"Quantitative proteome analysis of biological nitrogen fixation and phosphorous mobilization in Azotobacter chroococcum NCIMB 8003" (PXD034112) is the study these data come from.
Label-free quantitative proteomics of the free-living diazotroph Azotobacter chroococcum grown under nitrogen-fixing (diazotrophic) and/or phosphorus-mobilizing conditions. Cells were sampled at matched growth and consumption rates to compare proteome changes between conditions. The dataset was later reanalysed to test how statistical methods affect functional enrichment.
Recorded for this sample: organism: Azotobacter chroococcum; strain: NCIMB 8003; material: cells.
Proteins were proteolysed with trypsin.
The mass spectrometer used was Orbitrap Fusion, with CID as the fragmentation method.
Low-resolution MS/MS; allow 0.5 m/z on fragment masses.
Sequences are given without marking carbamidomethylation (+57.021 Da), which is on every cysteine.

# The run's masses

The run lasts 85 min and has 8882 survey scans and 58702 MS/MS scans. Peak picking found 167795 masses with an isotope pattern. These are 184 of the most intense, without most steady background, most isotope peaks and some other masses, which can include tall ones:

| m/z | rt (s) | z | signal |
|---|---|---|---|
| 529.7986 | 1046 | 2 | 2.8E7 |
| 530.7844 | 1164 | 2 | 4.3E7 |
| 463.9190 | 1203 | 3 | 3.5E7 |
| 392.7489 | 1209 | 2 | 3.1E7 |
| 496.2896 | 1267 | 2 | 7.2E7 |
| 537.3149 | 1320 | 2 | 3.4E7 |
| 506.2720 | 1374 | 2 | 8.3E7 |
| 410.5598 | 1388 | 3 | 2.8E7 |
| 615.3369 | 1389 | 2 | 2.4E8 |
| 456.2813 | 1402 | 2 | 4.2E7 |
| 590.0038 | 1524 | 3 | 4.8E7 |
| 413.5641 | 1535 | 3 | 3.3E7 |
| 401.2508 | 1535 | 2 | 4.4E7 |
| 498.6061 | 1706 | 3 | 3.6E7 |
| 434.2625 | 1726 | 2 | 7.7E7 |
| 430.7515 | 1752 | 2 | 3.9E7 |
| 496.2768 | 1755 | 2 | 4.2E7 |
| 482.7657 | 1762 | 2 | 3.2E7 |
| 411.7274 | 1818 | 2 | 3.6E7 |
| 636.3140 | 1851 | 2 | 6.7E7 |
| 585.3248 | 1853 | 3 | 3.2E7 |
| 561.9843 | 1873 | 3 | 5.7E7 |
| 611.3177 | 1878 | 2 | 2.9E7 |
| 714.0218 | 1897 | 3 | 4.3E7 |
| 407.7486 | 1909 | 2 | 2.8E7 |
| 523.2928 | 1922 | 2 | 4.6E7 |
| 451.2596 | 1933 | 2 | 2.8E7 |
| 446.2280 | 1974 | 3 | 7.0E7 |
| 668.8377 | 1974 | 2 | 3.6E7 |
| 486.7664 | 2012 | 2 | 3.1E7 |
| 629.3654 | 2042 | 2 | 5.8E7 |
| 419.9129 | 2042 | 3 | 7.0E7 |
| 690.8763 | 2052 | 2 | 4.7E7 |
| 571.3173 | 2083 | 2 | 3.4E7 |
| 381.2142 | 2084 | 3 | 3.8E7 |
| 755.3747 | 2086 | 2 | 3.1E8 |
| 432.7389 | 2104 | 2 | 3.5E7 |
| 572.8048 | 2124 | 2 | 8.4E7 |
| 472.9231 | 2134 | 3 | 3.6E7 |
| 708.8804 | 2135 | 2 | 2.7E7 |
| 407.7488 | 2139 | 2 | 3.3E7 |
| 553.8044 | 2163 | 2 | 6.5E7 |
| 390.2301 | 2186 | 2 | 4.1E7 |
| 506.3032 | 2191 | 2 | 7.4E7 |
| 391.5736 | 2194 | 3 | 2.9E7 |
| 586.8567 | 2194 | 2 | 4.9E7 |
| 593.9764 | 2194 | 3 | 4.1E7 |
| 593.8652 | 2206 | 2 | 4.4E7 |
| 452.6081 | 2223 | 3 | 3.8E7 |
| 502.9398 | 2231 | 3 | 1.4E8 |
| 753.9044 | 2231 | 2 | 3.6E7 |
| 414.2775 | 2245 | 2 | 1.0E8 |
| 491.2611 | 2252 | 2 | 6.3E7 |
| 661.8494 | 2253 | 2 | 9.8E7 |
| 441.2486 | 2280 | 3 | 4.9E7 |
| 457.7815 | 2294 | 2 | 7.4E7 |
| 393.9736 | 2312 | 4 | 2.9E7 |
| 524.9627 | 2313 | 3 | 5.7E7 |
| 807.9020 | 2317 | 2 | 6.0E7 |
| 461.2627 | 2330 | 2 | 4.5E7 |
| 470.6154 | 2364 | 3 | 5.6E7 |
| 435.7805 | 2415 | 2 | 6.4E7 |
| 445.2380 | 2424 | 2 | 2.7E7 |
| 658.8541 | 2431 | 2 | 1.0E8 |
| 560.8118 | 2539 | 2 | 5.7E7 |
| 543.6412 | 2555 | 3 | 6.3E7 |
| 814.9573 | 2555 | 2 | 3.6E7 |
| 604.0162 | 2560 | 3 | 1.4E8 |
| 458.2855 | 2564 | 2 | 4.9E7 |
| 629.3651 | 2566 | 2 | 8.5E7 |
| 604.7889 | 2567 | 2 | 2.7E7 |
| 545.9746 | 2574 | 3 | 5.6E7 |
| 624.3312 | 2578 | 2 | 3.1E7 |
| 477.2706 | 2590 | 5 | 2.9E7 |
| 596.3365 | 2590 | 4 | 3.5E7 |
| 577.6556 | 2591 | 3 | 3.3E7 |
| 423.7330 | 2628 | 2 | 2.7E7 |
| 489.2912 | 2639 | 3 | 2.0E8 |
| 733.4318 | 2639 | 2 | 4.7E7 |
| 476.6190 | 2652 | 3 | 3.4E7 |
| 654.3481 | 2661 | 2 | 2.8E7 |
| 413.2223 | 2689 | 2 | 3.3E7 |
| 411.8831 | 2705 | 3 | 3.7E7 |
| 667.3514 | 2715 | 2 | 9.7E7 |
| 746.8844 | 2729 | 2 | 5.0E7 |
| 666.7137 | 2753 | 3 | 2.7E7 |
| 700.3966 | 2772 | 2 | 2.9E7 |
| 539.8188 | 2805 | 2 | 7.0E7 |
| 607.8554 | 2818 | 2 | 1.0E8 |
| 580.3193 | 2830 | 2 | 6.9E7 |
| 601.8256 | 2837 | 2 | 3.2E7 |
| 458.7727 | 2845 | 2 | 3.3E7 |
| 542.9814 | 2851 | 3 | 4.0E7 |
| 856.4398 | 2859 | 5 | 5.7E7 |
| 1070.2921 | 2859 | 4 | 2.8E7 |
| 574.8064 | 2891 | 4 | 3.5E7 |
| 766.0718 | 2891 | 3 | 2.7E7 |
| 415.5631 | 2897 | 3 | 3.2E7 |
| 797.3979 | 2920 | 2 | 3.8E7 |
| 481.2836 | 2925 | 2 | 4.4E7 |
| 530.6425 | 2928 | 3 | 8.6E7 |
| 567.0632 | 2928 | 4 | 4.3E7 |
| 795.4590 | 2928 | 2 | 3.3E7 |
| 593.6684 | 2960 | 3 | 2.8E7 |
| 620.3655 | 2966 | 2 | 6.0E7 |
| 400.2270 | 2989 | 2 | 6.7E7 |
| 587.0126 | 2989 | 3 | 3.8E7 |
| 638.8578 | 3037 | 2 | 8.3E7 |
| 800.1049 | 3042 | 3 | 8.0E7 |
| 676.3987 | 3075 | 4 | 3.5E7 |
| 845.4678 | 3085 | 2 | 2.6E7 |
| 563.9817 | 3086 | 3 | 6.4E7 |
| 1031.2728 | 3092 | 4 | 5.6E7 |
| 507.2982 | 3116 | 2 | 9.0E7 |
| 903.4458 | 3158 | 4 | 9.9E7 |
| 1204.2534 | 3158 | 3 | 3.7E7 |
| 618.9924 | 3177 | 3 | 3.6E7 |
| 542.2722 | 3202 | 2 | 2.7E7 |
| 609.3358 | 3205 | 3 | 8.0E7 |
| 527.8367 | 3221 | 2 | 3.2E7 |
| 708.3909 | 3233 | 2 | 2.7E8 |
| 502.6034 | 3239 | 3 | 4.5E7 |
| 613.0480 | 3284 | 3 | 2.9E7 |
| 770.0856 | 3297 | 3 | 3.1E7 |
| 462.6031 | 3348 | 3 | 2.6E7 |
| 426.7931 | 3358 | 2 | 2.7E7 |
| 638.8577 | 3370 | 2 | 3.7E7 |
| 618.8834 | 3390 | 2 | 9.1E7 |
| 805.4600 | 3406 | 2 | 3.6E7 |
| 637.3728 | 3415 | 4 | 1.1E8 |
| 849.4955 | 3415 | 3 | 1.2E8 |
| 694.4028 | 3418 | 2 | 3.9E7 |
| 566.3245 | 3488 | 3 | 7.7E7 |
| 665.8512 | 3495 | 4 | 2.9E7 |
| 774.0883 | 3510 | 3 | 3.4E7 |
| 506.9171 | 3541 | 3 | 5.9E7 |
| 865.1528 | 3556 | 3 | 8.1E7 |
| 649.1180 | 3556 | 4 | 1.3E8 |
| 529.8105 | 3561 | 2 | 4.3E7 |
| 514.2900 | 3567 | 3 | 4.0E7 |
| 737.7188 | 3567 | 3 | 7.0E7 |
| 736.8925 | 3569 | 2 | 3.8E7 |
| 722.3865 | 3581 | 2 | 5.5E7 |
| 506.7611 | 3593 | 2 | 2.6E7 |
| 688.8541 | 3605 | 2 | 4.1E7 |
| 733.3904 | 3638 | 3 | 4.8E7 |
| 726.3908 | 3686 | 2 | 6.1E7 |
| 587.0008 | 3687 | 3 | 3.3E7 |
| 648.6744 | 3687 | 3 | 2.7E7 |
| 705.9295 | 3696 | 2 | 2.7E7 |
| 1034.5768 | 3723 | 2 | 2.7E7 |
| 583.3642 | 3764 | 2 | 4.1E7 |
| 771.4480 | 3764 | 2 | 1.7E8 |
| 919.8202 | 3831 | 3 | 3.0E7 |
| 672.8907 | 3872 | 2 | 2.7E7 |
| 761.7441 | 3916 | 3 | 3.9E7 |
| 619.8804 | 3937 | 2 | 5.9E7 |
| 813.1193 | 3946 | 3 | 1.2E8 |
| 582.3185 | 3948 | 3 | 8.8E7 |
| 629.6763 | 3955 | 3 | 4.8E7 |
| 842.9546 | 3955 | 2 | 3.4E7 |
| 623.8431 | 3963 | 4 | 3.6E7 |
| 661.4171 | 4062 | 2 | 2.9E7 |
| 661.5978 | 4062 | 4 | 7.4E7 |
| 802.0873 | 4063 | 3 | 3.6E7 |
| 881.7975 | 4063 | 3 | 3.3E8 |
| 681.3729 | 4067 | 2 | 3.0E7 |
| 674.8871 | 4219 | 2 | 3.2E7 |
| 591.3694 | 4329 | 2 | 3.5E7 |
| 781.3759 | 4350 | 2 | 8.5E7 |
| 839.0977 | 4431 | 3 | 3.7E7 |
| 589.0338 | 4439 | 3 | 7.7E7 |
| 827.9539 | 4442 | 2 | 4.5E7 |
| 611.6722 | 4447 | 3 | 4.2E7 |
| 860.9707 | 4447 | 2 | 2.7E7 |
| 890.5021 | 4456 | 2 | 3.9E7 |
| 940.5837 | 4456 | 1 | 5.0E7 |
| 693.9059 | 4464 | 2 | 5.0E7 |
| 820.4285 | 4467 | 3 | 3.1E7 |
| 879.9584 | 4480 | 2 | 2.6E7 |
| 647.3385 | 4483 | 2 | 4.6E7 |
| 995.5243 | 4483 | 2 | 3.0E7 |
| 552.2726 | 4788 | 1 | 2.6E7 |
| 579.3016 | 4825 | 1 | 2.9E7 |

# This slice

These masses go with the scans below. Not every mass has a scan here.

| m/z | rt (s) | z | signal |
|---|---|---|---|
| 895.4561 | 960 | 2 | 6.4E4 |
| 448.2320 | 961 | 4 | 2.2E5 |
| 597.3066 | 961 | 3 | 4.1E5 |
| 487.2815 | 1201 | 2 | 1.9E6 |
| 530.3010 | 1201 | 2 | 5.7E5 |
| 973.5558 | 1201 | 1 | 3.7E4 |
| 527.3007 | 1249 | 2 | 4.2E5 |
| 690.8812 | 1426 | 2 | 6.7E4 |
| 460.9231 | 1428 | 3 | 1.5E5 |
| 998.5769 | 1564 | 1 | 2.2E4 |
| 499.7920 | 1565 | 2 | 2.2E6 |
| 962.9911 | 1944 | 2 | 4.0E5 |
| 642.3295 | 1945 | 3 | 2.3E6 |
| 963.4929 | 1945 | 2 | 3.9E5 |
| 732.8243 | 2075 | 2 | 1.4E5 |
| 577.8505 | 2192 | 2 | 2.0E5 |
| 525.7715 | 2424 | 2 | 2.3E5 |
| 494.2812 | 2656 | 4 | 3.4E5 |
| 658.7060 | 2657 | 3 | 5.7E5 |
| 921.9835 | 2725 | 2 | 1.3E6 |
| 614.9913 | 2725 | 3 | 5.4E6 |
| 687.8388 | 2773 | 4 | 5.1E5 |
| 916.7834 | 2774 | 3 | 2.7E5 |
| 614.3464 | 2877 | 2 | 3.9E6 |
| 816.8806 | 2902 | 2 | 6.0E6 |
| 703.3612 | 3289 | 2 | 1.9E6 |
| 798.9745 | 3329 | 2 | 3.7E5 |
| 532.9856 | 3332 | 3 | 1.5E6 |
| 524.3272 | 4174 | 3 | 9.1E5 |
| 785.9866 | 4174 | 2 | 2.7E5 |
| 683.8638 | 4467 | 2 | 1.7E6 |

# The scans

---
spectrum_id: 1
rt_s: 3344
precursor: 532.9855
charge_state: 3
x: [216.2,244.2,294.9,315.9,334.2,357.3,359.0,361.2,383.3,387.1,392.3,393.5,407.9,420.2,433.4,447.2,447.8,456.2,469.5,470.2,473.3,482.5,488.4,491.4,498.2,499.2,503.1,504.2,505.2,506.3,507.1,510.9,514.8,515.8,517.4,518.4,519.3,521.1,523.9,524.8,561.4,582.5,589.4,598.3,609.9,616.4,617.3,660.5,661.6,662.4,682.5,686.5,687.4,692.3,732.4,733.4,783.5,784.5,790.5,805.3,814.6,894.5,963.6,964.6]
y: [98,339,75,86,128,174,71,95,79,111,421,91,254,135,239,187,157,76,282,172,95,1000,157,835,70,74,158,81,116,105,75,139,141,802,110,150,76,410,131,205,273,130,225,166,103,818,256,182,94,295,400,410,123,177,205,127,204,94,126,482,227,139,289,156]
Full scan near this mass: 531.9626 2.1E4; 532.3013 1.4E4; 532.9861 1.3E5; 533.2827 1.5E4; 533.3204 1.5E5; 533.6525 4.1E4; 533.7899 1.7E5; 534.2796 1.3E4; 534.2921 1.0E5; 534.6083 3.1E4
Sequences that fit:
1. SKSISIPTPPLDTLK | 0.99
Labelled peaks: 216.2 b2 | 357.3 b7^2 | 361.2 y3 | 383.3 y7-H2O^2 | 392.3 y7^2 | 407.9 b8^2 | 456.2 b9^2 | 482.5 y9-H2O^2 | 491.4 y9^2 | 561.4 b11^2 | 589.4 y5 | 609.9 b12-H2O^2 | 616.4 b6 | 617.3 b6 13C | 660.5 b13-H2O^2 | 686.5 y6 | 687.4 y6 13C | 783.5 y7 | 784.5 y7 13C | 814.6 b8

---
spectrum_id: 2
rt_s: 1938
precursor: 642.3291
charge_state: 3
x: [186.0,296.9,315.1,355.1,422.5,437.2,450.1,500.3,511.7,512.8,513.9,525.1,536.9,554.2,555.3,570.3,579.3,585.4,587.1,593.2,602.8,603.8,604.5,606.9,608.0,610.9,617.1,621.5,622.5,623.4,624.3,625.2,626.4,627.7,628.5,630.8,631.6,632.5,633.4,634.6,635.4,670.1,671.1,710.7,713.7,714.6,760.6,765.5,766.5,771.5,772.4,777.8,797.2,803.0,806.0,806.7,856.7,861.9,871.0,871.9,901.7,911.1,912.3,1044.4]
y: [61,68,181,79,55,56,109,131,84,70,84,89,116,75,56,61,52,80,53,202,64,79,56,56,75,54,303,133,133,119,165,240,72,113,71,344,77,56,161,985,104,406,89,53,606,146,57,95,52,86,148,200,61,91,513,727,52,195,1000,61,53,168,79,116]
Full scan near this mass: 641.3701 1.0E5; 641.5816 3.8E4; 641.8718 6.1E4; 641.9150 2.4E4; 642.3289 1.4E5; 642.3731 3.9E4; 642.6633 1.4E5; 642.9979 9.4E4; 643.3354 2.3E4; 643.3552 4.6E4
Sequences that fit:
1. NAEGQSAPRDPQAESVIR | 0.98
Labelled peaks: 186.0 b2 | 315.1 b3 | 355.1 b4-NH3 | 500.3 b5 | 513.9 b10^2 | 570.3 b6-NH3 | 585.4 y5-H2O | 587.1 b6 | 634.6 y11^2 | 670.1 y12^2 | 713.7 y13^2 | 777.8 y14^2 | 806.0 y15^2

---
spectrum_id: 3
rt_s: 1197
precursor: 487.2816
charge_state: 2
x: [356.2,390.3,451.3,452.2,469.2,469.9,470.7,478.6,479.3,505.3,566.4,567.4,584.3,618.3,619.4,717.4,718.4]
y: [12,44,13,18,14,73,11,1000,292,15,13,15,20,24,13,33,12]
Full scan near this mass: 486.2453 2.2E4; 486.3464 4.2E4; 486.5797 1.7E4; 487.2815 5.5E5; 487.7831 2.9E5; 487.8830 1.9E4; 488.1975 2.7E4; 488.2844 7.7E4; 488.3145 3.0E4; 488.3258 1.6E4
Sequences that fit:
1. QKVLDTGGR | 0.99
Labelled peaks: 390.3 y4 | 478.6 precursor-H2O^2 | 584.3 b5 | 618.3 y6 | 717.4 y7 | 718.4 y7 13C

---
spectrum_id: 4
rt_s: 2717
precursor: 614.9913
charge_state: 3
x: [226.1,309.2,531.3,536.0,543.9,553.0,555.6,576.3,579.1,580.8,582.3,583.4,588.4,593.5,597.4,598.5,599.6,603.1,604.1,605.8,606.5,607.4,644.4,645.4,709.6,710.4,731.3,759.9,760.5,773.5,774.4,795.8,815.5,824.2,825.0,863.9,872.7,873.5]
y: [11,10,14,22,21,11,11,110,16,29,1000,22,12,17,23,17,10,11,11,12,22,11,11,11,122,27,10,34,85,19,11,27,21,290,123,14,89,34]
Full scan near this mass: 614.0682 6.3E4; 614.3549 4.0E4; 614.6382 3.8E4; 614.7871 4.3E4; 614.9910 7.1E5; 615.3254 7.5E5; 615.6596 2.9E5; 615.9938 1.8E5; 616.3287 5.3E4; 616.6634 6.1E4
Sequences that fit:
1. VPGATPERFDEIANQAK | 0.99
Labelled peaks: 536.0 b10^2 | 576.3 y16-H2O^3 or y16-NH3^3 | 582.3 y16^3 | 709.6 y12^2 | 759.9 y13^2 | 795.8 y14^2 | 824.2 y15^2 | 872.7 y16^2

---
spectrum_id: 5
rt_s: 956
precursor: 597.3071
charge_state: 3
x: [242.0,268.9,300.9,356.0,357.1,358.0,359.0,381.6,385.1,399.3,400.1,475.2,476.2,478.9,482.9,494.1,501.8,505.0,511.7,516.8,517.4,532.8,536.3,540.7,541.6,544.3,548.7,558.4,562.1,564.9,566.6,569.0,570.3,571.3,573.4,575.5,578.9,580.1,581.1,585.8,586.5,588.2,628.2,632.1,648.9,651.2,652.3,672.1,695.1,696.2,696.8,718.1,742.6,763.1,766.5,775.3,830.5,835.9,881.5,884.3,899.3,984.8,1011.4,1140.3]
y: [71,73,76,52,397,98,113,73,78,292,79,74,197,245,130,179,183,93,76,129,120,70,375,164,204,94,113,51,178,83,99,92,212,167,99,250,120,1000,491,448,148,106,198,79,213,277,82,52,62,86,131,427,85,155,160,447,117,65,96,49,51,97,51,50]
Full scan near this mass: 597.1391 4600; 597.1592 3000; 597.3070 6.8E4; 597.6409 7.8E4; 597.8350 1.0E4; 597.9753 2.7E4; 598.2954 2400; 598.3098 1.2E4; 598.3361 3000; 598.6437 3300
Sequences that fit:
1. LQDHFKANGKDHHSR | 0.99
Labelled peaks: 242.0 b2 | 268.9 y4^2 | 357.1 b3 | 358.0 b3 13C | 385.1 b6^2 | 399.3 y3 | 400.1 y3 13C | 476.2 b4-H2O or y8^2 | 478.9 y12^3 | 494.1 b4 | 536.3 y4 | 570.3 b10^2 | 575.5 y10^2 | 628.2 b11^2 | 648.9 y11^2 | 651.2 y5 | 652.3 y5 13C | 696.8 b12^2 | 775.3 y13^2 | 1011.4 b9

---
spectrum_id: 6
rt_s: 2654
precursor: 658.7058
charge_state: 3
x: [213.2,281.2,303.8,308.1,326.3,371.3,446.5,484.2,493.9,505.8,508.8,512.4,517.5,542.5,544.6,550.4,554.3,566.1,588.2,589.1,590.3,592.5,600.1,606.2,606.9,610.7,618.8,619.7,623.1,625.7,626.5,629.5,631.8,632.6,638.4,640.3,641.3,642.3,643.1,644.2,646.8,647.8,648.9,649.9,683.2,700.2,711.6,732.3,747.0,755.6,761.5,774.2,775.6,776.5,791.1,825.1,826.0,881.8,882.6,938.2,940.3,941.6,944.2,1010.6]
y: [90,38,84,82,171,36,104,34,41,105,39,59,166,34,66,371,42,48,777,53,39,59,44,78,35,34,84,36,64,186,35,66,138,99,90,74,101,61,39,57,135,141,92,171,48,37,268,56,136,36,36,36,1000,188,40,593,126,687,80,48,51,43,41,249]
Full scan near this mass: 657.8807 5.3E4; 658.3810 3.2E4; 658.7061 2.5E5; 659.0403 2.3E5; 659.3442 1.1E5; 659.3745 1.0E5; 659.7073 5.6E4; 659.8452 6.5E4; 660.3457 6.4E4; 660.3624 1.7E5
Sequences that fit:
1. VLLVGAGKESELGDRQFR | 0.95
2. VLLVGAGKEGELSDRQFR | 0.05
Labelled peaks (first sequence): 213.2 b2 | 303.8 y4^2 | 308.1 b3-H2O | 326.3 b3 | 446.5 y7^2 | 517.5 y14^3 | 542.5 b11^2 | 550.4 y15^3 | 554.3 y9^2 | 588.2 y16^3 or y4-H2O | 606.2 y4 | 625.7 y17^3 | 711.6 y12^2 | 747.0 y13^2 | 775.6 y14^2 | 825.1 y15^2 | 881.8 y16^2 | 938.2 y17^2

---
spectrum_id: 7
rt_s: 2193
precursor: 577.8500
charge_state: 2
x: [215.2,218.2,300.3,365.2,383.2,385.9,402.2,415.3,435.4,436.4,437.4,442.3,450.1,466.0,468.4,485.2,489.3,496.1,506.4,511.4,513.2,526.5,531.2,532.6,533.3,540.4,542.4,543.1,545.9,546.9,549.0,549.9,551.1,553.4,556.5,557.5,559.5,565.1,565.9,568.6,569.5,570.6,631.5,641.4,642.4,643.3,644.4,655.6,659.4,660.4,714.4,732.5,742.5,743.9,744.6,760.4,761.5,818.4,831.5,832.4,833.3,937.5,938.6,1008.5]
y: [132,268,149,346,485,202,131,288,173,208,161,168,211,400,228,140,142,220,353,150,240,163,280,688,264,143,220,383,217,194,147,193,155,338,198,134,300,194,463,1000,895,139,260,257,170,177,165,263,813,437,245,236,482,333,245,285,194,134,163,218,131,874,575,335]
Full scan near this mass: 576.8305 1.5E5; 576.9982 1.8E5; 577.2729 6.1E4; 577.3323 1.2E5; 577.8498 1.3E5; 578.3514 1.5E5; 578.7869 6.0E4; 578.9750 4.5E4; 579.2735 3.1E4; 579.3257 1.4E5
Sequences that fit: none found

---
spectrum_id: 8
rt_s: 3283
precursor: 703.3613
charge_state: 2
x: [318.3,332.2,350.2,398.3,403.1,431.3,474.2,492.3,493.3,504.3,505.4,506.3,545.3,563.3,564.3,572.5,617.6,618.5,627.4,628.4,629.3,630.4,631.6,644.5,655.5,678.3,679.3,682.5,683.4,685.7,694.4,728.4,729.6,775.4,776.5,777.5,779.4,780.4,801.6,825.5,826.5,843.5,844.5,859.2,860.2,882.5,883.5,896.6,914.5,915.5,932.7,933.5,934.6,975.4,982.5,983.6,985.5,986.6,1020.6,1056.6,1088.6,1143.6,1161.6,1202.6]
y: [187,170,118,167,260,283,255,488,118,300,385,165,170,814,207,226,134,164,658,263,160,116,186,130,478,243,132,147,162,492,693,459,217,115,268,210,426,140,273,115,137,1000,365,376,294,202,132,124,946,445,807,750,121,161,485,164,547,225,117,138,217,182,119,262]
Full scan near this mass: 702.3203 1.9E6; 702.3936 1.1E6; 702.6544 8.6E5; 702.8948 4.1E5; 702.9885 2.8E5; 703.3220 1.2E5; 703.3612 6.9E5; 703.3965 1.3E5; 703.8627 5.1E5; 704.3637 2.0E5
Sequences that fit:
1. DFSAAADTPVLNGK | 0.99
Labelled peaks: 318.3 y3 | 332.2 b3-H2O | 350.2 b3 | 403.1 b4-H2O | 431.3 y4 | 474.2 b5-H2O | 492.3 b5 | 493.3 b5 13C | 545.3 b6-H2O | 563.3 b6 | 564.3 b6 13C | 572.5 y12^2 | 627.4 y6 | 628.4 y6 13C | 678.3 b7 | 679.3 b7 13C | 694.4 precursor-H2O^2 | 728.4 y7 | 729.6 y7 13C | 779.4 b8 | 780.4 b8 13C | 825.5 y8-H2O | 826.5 y8-NH3 | 843.5 y8 | 844.5 y8 13C | 914.5 y9 | 915.5 y9 13C | 975.4 b10 | 985.5 y10 | 986.6 y10 13C | 1056.6 y11 | 1088.6 b11 | 1143.6 y12 | 1202.6 b12

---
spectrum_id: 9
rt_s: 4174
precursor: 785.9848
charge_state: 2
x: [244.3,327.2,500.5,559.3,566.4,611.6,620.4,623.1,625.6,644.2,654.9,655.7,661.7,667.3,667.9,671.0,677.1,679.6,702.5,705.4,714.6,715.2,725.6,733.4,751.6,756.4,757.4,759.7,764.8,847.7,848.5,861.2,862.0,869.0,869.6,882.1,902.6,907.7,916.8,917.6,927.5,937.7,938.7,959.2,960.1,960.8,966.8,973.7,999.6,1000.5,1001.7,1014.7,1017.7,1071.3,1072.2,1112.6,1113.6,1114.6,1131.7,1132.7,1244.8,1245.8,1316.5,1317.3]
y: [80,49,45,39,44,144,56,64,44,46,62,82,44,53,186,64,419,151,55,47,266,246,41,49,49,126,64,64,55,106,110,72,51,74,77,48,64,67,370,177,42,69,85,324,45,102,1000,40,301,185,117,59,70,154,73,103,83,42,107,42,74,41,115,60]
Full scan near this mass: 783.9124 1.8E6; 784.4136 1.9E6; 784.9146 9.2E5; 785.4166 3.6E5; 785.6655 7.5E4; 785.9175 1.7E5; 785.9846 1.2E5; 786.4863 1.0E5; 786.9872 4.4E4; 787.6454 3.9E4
Sequences that fit:
1. NVIINGINIGKLFR | 0.90
Labelled peaks: 327.2 b3 | 566.4 y10^2 | 611.6 b6 | 620.4 y5 | 623.1 y11^2 | 679.6 y12^2 | 733.4 y6 | 847.7 y7 | 960.8 y8 | 1017.7 y9 | 1131.7 y10 | 1132.7 y10 13C | 1244.8 y11 | 1245.8 y11 13C

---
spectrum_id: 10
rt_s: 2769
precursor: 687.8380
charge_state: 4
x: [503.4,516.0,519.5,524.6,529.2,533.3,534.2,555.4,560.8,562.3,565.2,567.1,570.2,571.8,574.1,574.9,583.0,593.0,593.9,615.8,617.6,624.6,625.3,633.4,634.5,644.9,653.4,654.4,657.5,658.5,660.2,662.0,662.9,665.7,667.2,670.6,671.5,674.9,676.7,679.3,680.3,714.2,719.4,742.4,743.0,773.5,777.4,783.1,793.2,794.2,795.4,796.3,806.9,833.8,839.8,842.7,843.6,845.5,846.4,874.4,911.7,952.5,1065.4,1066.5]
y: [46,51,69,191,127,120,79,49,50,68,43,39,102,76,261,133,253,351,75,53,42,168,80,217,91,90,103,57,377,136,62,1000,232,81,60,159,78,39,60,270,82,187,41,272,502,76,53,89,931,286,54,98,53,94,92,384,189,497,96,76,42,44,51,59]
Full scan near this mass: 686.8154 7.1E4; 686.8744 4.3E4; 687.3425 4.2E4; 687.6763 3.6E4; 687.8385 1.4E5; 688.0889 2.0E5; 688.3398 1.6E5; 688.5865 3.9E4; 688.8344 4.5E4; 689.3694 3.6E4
Sequences that fit:
1. NTDTERQGYVTGLEPGTSFSYNRR | 0.99
Labelled peaks: 529.2 y14^3 | 533.3 b9^2 or a5 | 583.0 b10^2 | 593.0 y10^2 | 633.4 b11^2 | 657.5 y11^2 | 662.0 b12^2 | 714.2 y12^2 | 742.4 y13^2 | 783.1 b14^2 | 793.2 y14^2 | 842.7 y15^2 | 845.5 b7 or y22^3 | 952.5 y17^2 | 1065.4 b9

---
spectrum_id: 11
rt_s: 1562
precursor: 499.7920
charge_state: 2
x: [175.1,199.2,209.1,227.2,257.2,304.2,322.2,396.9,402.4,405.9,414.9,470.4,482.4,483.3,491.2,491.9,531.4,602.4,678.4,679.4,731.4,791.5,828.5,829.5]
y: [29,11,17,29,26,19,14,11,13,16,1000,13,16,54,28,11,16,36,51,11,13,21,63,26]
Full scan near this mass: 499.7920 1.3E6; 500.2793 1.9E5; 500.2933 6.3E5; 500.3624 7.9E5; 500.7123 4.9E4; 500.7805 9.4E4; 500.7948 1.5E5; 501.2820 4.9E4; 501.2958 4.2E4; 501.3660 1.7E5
Sequences that fit:
1. GLPEAEVKR | 0.99
Labelled peaks: 175.1 y1 | 257.2 y4-H2O^2 | 414.9 y7^2 | 602.4 y5 | 678.4 b7-H2O | 679.4 b7-H2O 13C | 828.5 y7 | 829.5 y7 13C

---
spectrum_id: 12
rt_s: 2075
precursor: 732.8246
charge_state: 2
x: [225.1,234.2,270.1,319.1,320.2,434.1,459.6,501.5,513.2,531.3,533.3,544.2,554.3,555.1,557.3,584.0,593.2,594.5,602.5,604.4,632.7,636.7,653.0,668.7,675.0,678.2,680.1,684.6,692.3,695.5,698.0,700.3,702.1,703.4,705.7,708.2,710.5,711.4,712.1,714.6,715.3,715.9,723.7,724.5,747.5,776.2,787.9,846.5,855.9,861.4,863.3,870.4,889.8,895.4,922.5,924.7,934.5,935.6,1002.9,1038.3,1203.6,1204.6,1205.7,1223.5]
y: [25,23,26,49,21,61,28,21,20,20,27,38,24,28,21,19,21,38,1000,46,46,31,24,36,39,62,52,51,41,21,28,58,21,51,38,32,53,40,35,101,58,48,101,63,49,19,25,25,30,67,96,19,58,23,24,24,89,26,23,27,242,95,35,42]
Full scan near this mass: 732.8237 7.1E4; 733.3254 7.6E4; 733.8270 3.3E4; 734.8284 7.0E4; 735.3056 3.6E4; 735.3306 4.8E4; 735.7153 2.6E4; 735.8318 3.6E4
Sequences that fit:
1. CTPGDACVAVDSGR | 0.99
Labelled peaks: 234.2 a2 | 319.1 y3 | 434.1 y4 | 513.2 b5-H2O | 531.3 b5 | 533.3 y5 | 602.5 y12^2 | 604.4 y6 | 703.4 y7 | 723.7 precursor-H2O^2 | 846.5 y8-NH3 | 861.4 b8 | 863.3 y8 | 934.5 y9 | 935.6 y9 13C | 1203.6 y12 | 1204.6 y12 13C

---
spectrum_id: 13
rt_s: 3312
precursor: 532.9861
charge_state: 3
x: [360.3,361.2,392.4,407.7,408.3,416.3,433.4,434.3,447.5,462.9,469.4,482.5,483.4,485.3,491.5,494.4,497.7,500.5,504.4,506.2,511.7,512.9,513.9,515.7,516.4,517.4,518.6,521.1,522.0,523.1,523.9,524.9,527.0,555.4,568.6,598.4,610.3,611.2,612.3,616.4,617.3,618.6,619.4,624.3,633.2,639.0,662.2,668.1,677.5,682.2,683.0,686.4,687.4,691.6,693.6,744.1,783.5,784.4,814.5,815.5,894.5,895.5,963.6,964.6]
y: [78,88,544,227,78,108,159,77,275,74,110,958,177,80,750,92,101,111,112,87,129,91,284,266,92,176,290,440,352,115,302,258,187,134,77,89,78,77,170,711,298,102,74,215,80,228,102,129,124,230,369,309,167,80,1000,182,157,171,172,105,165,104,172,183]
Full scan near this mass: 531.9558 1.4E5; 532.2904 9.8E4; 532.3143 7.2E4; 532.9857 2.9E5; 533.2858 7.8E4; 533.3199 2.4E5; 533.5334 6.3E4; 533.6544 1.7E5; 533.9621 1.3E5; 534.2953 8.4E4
Same precursor as scan 1. The peaks in common include scan 1's b6, b8, b8^2, y3, y6, y7, y7^2 and y9^2.
Sequences that fit:
1. SKSISIPTPPLDTLK | 0.99
Labelled peaks: 361.2 y3 | 392.4 y7^2 | 407.7 b8^2 | 416.3 b4 | 485.3 b5-H2O | 491.5 y9^2 | 598.4 b6-H2O | 616.4 b6 | 617.3 b6 13C | 686.4 y6 | 687.4 y6 13C | 691.6 y13^2 | 783.5 y7 | 814.5 b8 | 815.5 b8 13C

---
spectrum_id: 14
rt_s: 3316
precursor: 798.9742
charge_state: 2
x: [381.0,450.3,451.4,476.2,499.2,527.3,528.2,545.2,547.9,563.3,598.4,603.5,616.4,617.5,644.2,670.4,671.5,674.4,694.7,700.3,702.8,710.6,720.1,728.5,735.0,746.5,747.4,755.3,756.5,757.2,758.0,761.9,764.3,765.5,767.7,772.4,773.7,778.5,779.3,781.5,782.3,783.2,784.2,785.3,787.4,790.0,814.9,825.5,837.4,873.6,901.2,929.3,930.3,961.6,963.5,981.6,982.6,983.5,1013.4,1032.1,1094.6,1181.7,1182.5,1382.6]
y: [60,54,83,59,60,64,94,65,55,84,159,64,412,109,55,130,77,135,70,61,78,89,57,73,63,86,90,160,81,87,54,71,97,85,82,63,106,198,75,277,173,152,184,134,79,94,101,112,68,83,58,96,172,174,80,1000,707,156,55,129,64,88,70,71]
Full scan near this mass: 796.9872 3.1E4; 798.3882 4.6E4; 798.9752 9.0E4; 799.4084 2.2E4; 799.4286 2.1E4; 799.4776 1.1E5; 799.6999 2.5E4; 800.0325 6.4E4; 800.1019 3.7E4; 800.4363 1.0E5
Sequences that fit:
1. SKSISIPTPPLDTLK | 0.90
Labelled peaks: 476.2 y4 | 547.9 y10^2 | 598.4 b6-H2O | 616.4 b6 | 617.5 b6 13C | 790.0 precursor-H2O^2 | 963.5 y9-H2O | 981.6 y9 | 982.6 y9 13C | 1094.6 y10 | 1181.7 y11 | 1182.5 y11 13C

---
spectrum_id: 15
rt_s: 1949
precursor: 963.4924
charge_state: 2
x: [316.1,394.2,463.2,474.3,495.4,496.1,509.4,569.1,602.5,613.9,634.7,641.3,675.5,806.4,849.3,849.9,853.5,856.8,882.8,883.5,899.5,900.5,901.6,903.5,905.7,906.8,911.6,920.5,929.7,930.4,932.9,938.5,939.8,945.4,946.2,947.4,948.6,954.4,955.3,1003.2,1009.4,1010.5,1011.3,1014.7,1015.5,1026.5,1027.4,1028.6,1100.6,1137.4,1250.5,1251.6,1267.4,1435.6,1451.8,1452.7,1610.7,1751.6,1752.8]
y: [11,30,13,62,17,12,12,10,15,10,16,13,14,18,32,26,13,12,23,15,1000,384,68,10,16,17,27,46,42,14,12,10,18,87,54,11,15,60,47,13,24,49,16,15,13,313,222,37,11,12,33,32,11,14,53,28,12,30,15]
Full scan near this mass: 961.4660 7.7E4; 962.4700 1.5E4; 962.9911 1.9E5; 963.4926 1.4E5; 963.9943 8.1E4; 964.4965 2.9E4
Sequences that fit:
1. NAEGQSAPRDPQAESVIR via the M+1 peak | 0.90
Labelled peaks: 474.3 y4 | 641.3 b7-NH3 | 899.5 y8 | 900.5 y8 13C | 911.6 b9 | 1009.4 b10-NH3 | 1026.5 b10 | 1027.4 b10 13C | 1251.6 b12 | 1451.8 b14 | 1452.7 b14 13C

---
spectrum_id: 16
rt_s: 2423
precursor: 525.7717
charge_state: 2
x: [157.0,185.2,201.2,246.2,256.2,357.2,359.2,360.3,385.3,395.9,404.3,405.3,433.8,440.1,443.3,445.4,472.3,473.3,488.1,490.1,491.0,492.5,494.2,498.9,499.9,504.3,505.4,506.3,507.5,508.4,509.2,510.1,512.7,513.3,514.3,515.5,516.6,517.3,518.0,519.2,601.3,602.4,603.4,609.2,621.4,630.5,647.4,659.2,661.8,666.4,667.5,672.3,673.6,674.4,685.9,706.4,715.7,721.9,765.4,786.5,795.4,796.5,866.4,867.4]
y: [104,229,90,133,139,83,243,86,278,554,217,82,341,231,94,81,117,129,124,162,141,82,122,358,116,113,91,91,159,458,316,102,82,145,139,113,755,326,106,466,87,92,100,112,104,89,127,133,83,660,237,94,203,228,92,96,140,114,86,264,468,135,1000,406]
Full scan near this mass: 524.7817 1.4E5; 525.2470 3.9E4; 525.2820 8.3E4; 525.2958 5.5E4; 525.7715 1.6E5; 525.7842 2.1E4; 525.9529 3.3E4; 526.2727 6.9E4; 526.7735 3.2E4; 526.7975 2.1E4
Sequences that fit:
1. ALAEFDSAAR | 0.99
Labelled peaks: 185.2 b2 | 246.2 y2 | 256.2 b3 | 357.2 a4 | 385.3 b4 | 404.3 y4 | 405.3 y4 13C | 433.8 y8^2 | 516.6 precursor-H2O^2 | 519.2 y5 | 647.4 b6 | 666.4 y6 | 667.5 y6 13C | 795.4 y7 | 796.5 y7 13C | 866.4 y8 | 867.4 y8 13C

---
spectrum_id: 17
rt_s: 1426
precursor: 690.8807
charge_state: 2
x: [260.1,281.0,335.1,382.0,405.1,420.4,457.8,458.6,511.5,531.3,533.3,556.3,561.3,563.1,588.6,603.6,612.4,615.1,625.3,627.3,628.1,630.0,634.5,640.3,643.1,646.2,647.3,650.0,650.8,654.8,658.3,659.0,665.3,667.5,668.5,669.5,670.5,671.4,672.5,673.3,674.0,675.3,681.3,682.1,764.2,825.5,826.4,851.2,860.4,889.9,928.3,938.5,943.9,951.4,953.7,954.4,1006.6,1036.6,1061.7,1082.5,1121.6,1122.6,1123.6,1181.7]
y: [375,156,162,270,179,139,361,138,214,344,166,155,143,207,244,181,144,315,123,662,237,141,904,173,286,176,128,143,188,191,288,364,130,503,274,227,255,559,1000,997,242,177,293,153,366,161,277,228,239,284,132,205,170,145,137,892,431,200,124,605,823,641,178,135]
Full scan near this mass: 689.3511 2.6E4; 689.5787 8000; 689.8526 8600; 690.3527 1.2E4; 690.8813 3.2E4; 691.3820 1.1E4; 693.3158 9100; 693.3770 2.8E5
Sequences that fit:
1. AKVKEESYADIK | 0.99
Labelled peaks: 260.1 y2 | 281.0 b3-H2O | 556.3 b5 | 825.5 y7 | 954.4 y8 | 1006.6 b9 | 1082.5 y9 | 1121.6 b10 | 1122.6 b10 13C | 1181.7 y10

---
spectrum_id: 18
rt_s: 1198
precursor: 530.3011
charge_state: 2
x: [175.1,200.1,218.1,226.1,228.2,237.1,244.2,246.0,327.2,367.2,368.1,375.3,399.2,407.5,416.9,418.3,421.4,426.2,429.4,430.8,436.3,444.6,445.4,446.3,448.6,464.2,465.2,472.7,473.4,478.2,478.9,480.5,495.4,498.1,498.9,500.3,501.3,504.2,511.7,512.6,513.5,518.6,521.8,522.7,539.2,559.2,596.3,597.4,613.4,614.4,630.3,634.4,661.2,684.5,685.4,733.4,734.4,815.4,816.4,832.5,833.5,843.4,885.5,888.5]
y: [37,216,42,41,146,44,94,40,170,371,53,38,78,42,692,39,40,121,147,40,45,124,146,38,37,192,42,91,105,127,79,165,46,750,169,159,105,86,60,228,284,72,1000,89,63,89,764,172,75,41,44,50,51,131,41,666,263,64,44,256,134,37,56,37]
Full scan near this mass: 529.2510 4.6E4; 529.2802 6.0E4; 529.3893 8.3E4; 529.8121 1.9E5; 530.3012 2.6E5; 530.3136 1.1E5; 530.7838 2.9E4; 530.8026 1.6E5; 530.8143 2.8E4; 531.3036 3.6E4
Sequences that fit:
1. NIVHGINHR | 0.99
Labelled peaks: 175.1 y1 | 200.1 a2 | 228.2 b2 | 327.2 b3 | 367.2 y6^2 | 416.9 y7^2 | 426.2 y3 | 436.3 a4 | 464.2 b4 | 465.2 b4 13C | 473.4 y8^2 | 504.2 b5-NH3 | 521.8 precursor-H2O^2 | 539.2 y4 | 596.3 y5 | 597.4 y5 13C | 634.4 b6 | 733.4 y6 | 734.4 y6 13C | 815.4 y7-NH3 | 832.5 y7 | 833.5 y7 13C | 885.5 b8

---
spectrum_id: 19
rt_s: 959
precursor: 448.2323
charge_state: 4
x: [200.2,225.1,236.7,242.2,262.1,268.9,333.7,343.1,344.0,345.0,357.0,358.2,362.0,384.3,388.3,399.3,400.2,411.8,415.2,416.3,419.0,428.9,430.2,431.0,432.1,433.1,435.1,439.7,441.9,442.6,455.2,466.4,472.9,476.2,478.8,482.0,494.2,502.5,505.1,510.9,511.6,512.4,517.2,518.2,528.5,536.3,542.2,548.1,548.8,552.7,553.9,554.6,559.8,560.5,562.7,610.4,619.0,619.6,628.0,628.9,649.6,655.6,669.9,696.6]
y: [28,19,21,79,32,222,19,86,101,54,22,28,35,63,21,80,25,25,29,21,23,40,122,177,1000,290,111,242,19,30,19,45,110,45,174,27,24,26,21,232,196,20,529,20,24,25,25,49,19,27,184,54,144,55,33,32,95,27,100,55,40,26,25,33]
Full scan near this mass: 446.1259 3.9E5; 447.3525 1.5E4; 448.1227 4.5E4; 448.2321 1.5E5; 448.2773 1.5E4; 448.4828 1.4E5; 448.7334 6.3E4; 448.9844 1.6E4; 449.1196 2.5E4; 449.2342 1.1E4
Same neutral mass as scan 5, in a different charge state and at about the same time. Shared peaks include that scan's b2, b3, b4, b11^2, y3, y4, y4^2 and y12^3.
Sequences that fit:
1. LQDHFKANGKDHHSR | 0.99
Labelled peaks: 242.2 b2 | 262.1 y2 | 268.9 y4^2 | 357.0 b3 | 399.3 y3 | 400.2 y3 13C | 478.8 y12^3 | 494.2 b4 | 511.6 y9^2 | 517.2 y13^3 | 536.3 y4 | 559.8 y14^3 | 619.0 b11-H2O^2 | 628.0 b11^2

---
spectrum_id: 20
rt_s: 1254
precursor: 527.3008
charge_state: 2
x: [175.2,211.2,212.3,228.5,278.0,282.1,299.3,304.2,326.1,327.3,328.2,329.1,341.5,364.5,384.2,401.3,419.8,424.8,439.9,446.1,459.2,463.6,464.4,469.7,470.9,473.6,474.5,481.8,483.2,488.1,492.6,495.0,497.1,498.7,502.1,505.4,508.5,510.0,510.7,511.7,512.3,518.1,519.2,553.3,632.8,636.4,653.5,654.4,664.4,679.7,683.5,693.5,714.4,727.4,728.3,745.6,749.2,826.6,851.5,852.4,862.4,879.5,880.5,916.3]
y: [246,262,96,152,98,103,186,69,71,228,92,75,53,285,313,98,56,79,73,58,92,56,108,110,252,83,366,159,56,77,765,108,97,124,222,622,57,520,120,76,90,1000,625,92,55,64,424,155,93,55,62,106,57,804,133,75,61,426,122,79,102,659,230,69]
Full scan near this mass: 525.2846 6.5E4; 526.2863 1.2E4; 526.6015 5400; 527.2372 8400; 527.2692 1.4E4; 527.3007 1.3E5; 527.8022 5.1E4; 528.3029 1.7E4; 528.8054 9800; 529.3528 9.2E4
Sequences that fit:
1. ARVPGATPER | 0.99
Labelled peaks: 175.2 y1 | 211.2 b2-NH3 | 299.3 a3 | 304.2 y2 | 327.3 b3 | 364.5 y7^2 | 401.3 y3 | 464.4 b5-NH3 | 518.1 precursor-H2O^2 | 636.4 b7-NH3 | 653.5 b7 | 654.4 b7 13C | 727.4 y7 | 728.3 y7 13C | 826.6 y8 | 851.5 a9 | 862.4 b9-NH3 | 879.5 b9 | 880.5 b9 13C

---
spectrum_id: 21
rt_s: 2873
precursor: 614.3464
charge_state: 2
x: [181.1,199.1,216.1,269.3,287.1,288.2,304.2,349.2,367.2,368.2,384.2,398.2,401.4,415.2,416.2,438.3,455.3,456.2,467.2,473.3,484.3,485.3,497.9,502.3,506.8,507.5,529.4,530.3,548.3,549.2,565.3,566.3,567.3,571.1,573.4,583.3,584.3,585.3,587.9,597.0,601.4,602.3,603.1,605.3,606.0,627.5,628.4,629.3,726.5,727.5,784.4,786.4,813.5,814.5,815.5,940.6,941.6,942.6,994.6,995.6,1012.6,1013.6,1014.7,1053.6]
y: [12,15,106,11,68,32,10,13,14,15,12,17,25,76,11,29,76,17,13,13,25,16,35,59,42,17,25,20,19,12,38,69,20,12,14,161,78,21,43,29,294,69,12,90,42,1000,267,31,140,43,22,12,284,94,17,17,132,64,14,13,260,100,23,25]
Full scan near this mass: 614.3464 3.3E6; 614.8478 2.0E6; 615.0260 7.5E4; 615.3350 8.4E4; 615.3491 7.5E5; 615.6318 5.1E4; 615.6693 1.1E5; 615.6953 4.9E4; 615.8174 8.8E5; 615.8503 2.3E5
Sequences that fit:
1. SQAQSVPELLR | 0.99
Labelled peaks: 216.1 b2 | 287.1 b3 | 288.2 y2 | 401.4 y3 | 415.2 b4 | 416.2 b4 13C | 484.3 b5-H2O | 502.3 b5 | 506.8 y9^2 | 583.3 b6-H2O | 601.4 b6 | 602.3 b6 13C | 605.3 precursor-H2O^2 | 627.5 y5 | 628.4 y5 13C | 726.5 y6 | 727.5 y6 13C | 813.5 y7 | 814.5 y7 13C | 941.6 y8 | 942.6 y8 13C | 1012.6 y9 | 1013.6 y9 13C | 1053.6 b10

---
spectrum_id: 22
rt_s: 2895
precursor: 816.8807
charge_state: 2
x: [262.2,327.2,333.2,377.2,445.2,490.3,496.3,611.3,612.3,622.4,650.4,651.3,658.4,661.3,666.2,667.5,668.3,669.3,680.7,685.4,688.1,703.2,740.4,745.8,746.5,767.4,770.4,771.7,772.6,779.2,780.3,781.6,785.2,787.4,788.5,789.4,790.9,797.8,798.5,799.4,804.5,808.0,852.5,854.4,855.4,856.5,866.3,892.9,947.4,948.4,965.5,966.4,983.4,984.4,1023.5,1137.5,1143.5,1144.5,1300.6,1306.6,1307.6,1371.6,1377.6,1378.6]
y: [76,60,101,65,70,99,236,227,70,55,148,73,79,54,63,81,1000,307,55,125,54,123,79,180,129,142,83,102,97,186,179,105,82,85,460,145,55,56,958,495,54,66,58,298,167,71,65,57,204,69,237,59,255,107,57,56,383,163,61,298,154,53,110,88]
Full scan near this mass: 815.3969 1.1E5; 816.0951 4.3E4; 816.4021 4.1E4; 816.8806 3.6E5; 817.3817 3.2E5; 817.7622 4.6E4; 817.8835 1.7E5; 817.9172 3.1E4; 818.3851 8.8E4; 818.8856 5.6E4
Sequences that fit:
1. AAIAYCESVGDYASR | 0.99
Labelled peaks: 262.2 y2 | 327.2 b4 | 333.2 y3 | 490.3 b5 | 496.3 y4 | 611.3 y5 | 612.3 y5 13C | 622.4 a6 | 650.4 b6 | 668.3 y6 | 669.3 y6 13C | 745.8 y13^2 | 767.4 y7 | 779.2 b7 | 781.6 y14^2 | 808.0 precursor-H2O^2 | 854.4 y8 | 855.4 y8 13C | 866.3 b8 | 947.4 b9-H2O | 965.5 b9 | 983.4 y9 | 984.4 y9 13C | 1137.5 b11 | 1143.5 y10 | 1144.5 y10 13C | 1300.6 b12 | 1306.6 y11 | 1307.6 y11 13C | 1371.6 b13 | 1377.6 y12 | 1378.6 y12 13C

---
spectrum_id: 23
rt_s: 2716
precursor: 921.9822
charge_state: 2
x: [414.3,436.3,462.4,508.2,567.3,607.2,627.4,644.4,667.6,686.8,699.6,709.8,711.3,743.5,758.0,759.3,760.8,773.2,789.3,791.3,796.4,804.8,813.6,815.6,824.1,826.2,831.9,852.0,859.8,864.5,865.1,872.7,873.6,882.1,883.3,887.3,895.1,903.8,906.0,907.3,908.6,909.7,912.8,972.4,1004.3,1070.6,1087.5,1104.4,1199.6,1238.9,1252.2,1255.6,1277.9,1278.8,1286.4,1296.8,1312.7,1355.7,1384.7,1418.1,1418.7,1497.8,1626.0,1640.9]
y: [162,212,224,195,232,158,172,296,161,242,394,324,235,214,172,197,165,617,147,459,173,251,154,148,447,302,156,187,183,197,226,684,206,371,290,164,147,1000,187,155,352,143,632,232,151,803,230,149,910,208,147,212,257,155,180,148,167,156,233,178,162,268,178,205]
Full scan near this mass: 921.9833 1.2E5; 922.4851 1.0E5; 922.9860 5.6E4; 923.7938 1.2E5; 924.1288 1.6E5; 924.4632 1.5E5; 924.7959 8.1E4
Same neutral mass as scan 4, at another charge and at about the same time. Shared peaks include that scan's y12^2, y15^2 and y16^2.
Sequences that fit:
1. VPGATPERFDEIANQAK | 0.99
Labelled peaks: 627.4 y6-NH3 | 644.4 y6 | 709.8 y12^2 | 813.6 b15^2 | 824.1 y15^2 | 872.7 y16^2 | 912.8 precursor-H2O^2 | 1070.6 b10 | 1199.6 b11 | 1312.7 b12 | 1497.8 b14

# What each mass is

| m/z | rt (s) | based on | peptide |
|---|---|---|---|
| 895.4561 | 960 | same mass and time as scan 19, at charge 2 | LQDHFKANGKDHHSR |
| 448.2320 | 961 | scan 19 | LQDHFKANGKDHHSR |
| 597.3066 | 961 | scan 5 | LQDHFKANGKDHHSR |
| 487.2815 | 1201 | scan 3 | QKVLDTGGR |
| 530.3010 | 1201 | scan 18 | NIVHGINHR |
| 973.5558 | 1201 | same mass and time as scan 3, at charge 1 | QKVLDTGGR |
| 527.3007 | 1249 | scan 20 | ARVPGATPER |
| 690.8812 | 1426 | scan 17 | AKVKEESYADIK |
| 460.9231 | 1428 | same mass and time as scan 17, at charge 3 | AKVKEESYADIK |
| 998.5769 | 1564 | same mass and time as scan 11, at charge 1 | GLPEAEVKR |
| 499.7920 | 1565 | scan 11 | GLPEAEVKR |
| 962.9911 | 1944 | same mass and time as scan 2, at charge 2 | NAEGQSAPRDPQAESVIR |
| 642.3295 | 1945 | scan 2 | NAEGQSAPRDPQAESVIR |
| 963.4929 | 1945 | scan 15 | NAEGQSAPRDPQAESVIR via the M+1 peak |
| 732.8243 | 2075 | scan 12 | CTPGDACVAVDSGR |
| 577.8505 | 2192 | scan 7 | unknown |
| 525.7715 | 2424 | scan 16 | ALAEFDSAAR |
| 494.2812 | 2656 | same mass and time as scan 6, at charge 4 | VLLVGAGKESELGDRQFR |
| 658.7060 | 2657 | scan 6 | VLLVGAGKESELGDRQFR |
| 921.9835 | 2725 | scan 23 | VPGATPERFDEIANQAK |
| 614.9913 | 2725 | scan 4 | VPGATPERFDEIANQAK |
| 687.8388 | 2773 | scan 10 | NTDTERQGYVTGLEPGTSFSYNRR |
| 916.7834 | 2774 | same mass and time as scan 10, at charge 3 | NTDTERQGYVTGLEPGTSFSYNRR |
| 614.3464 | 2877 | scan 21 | SQAQSVPELLR |
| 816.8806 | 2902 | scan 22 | AAIAYCESVGDYASR |
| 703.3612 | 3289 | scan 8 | DFSAAADTPVLNGK |
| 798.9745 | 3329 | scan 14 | SKSISIPTPPLDTLK |
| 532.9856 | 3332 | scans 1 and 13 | SKSISIPTPPLDTLK |
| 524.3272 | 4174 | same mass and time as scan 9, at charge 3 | NVIINGINIGKLFR |
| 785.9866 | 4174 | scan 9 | NVIINGINIGKLFR |
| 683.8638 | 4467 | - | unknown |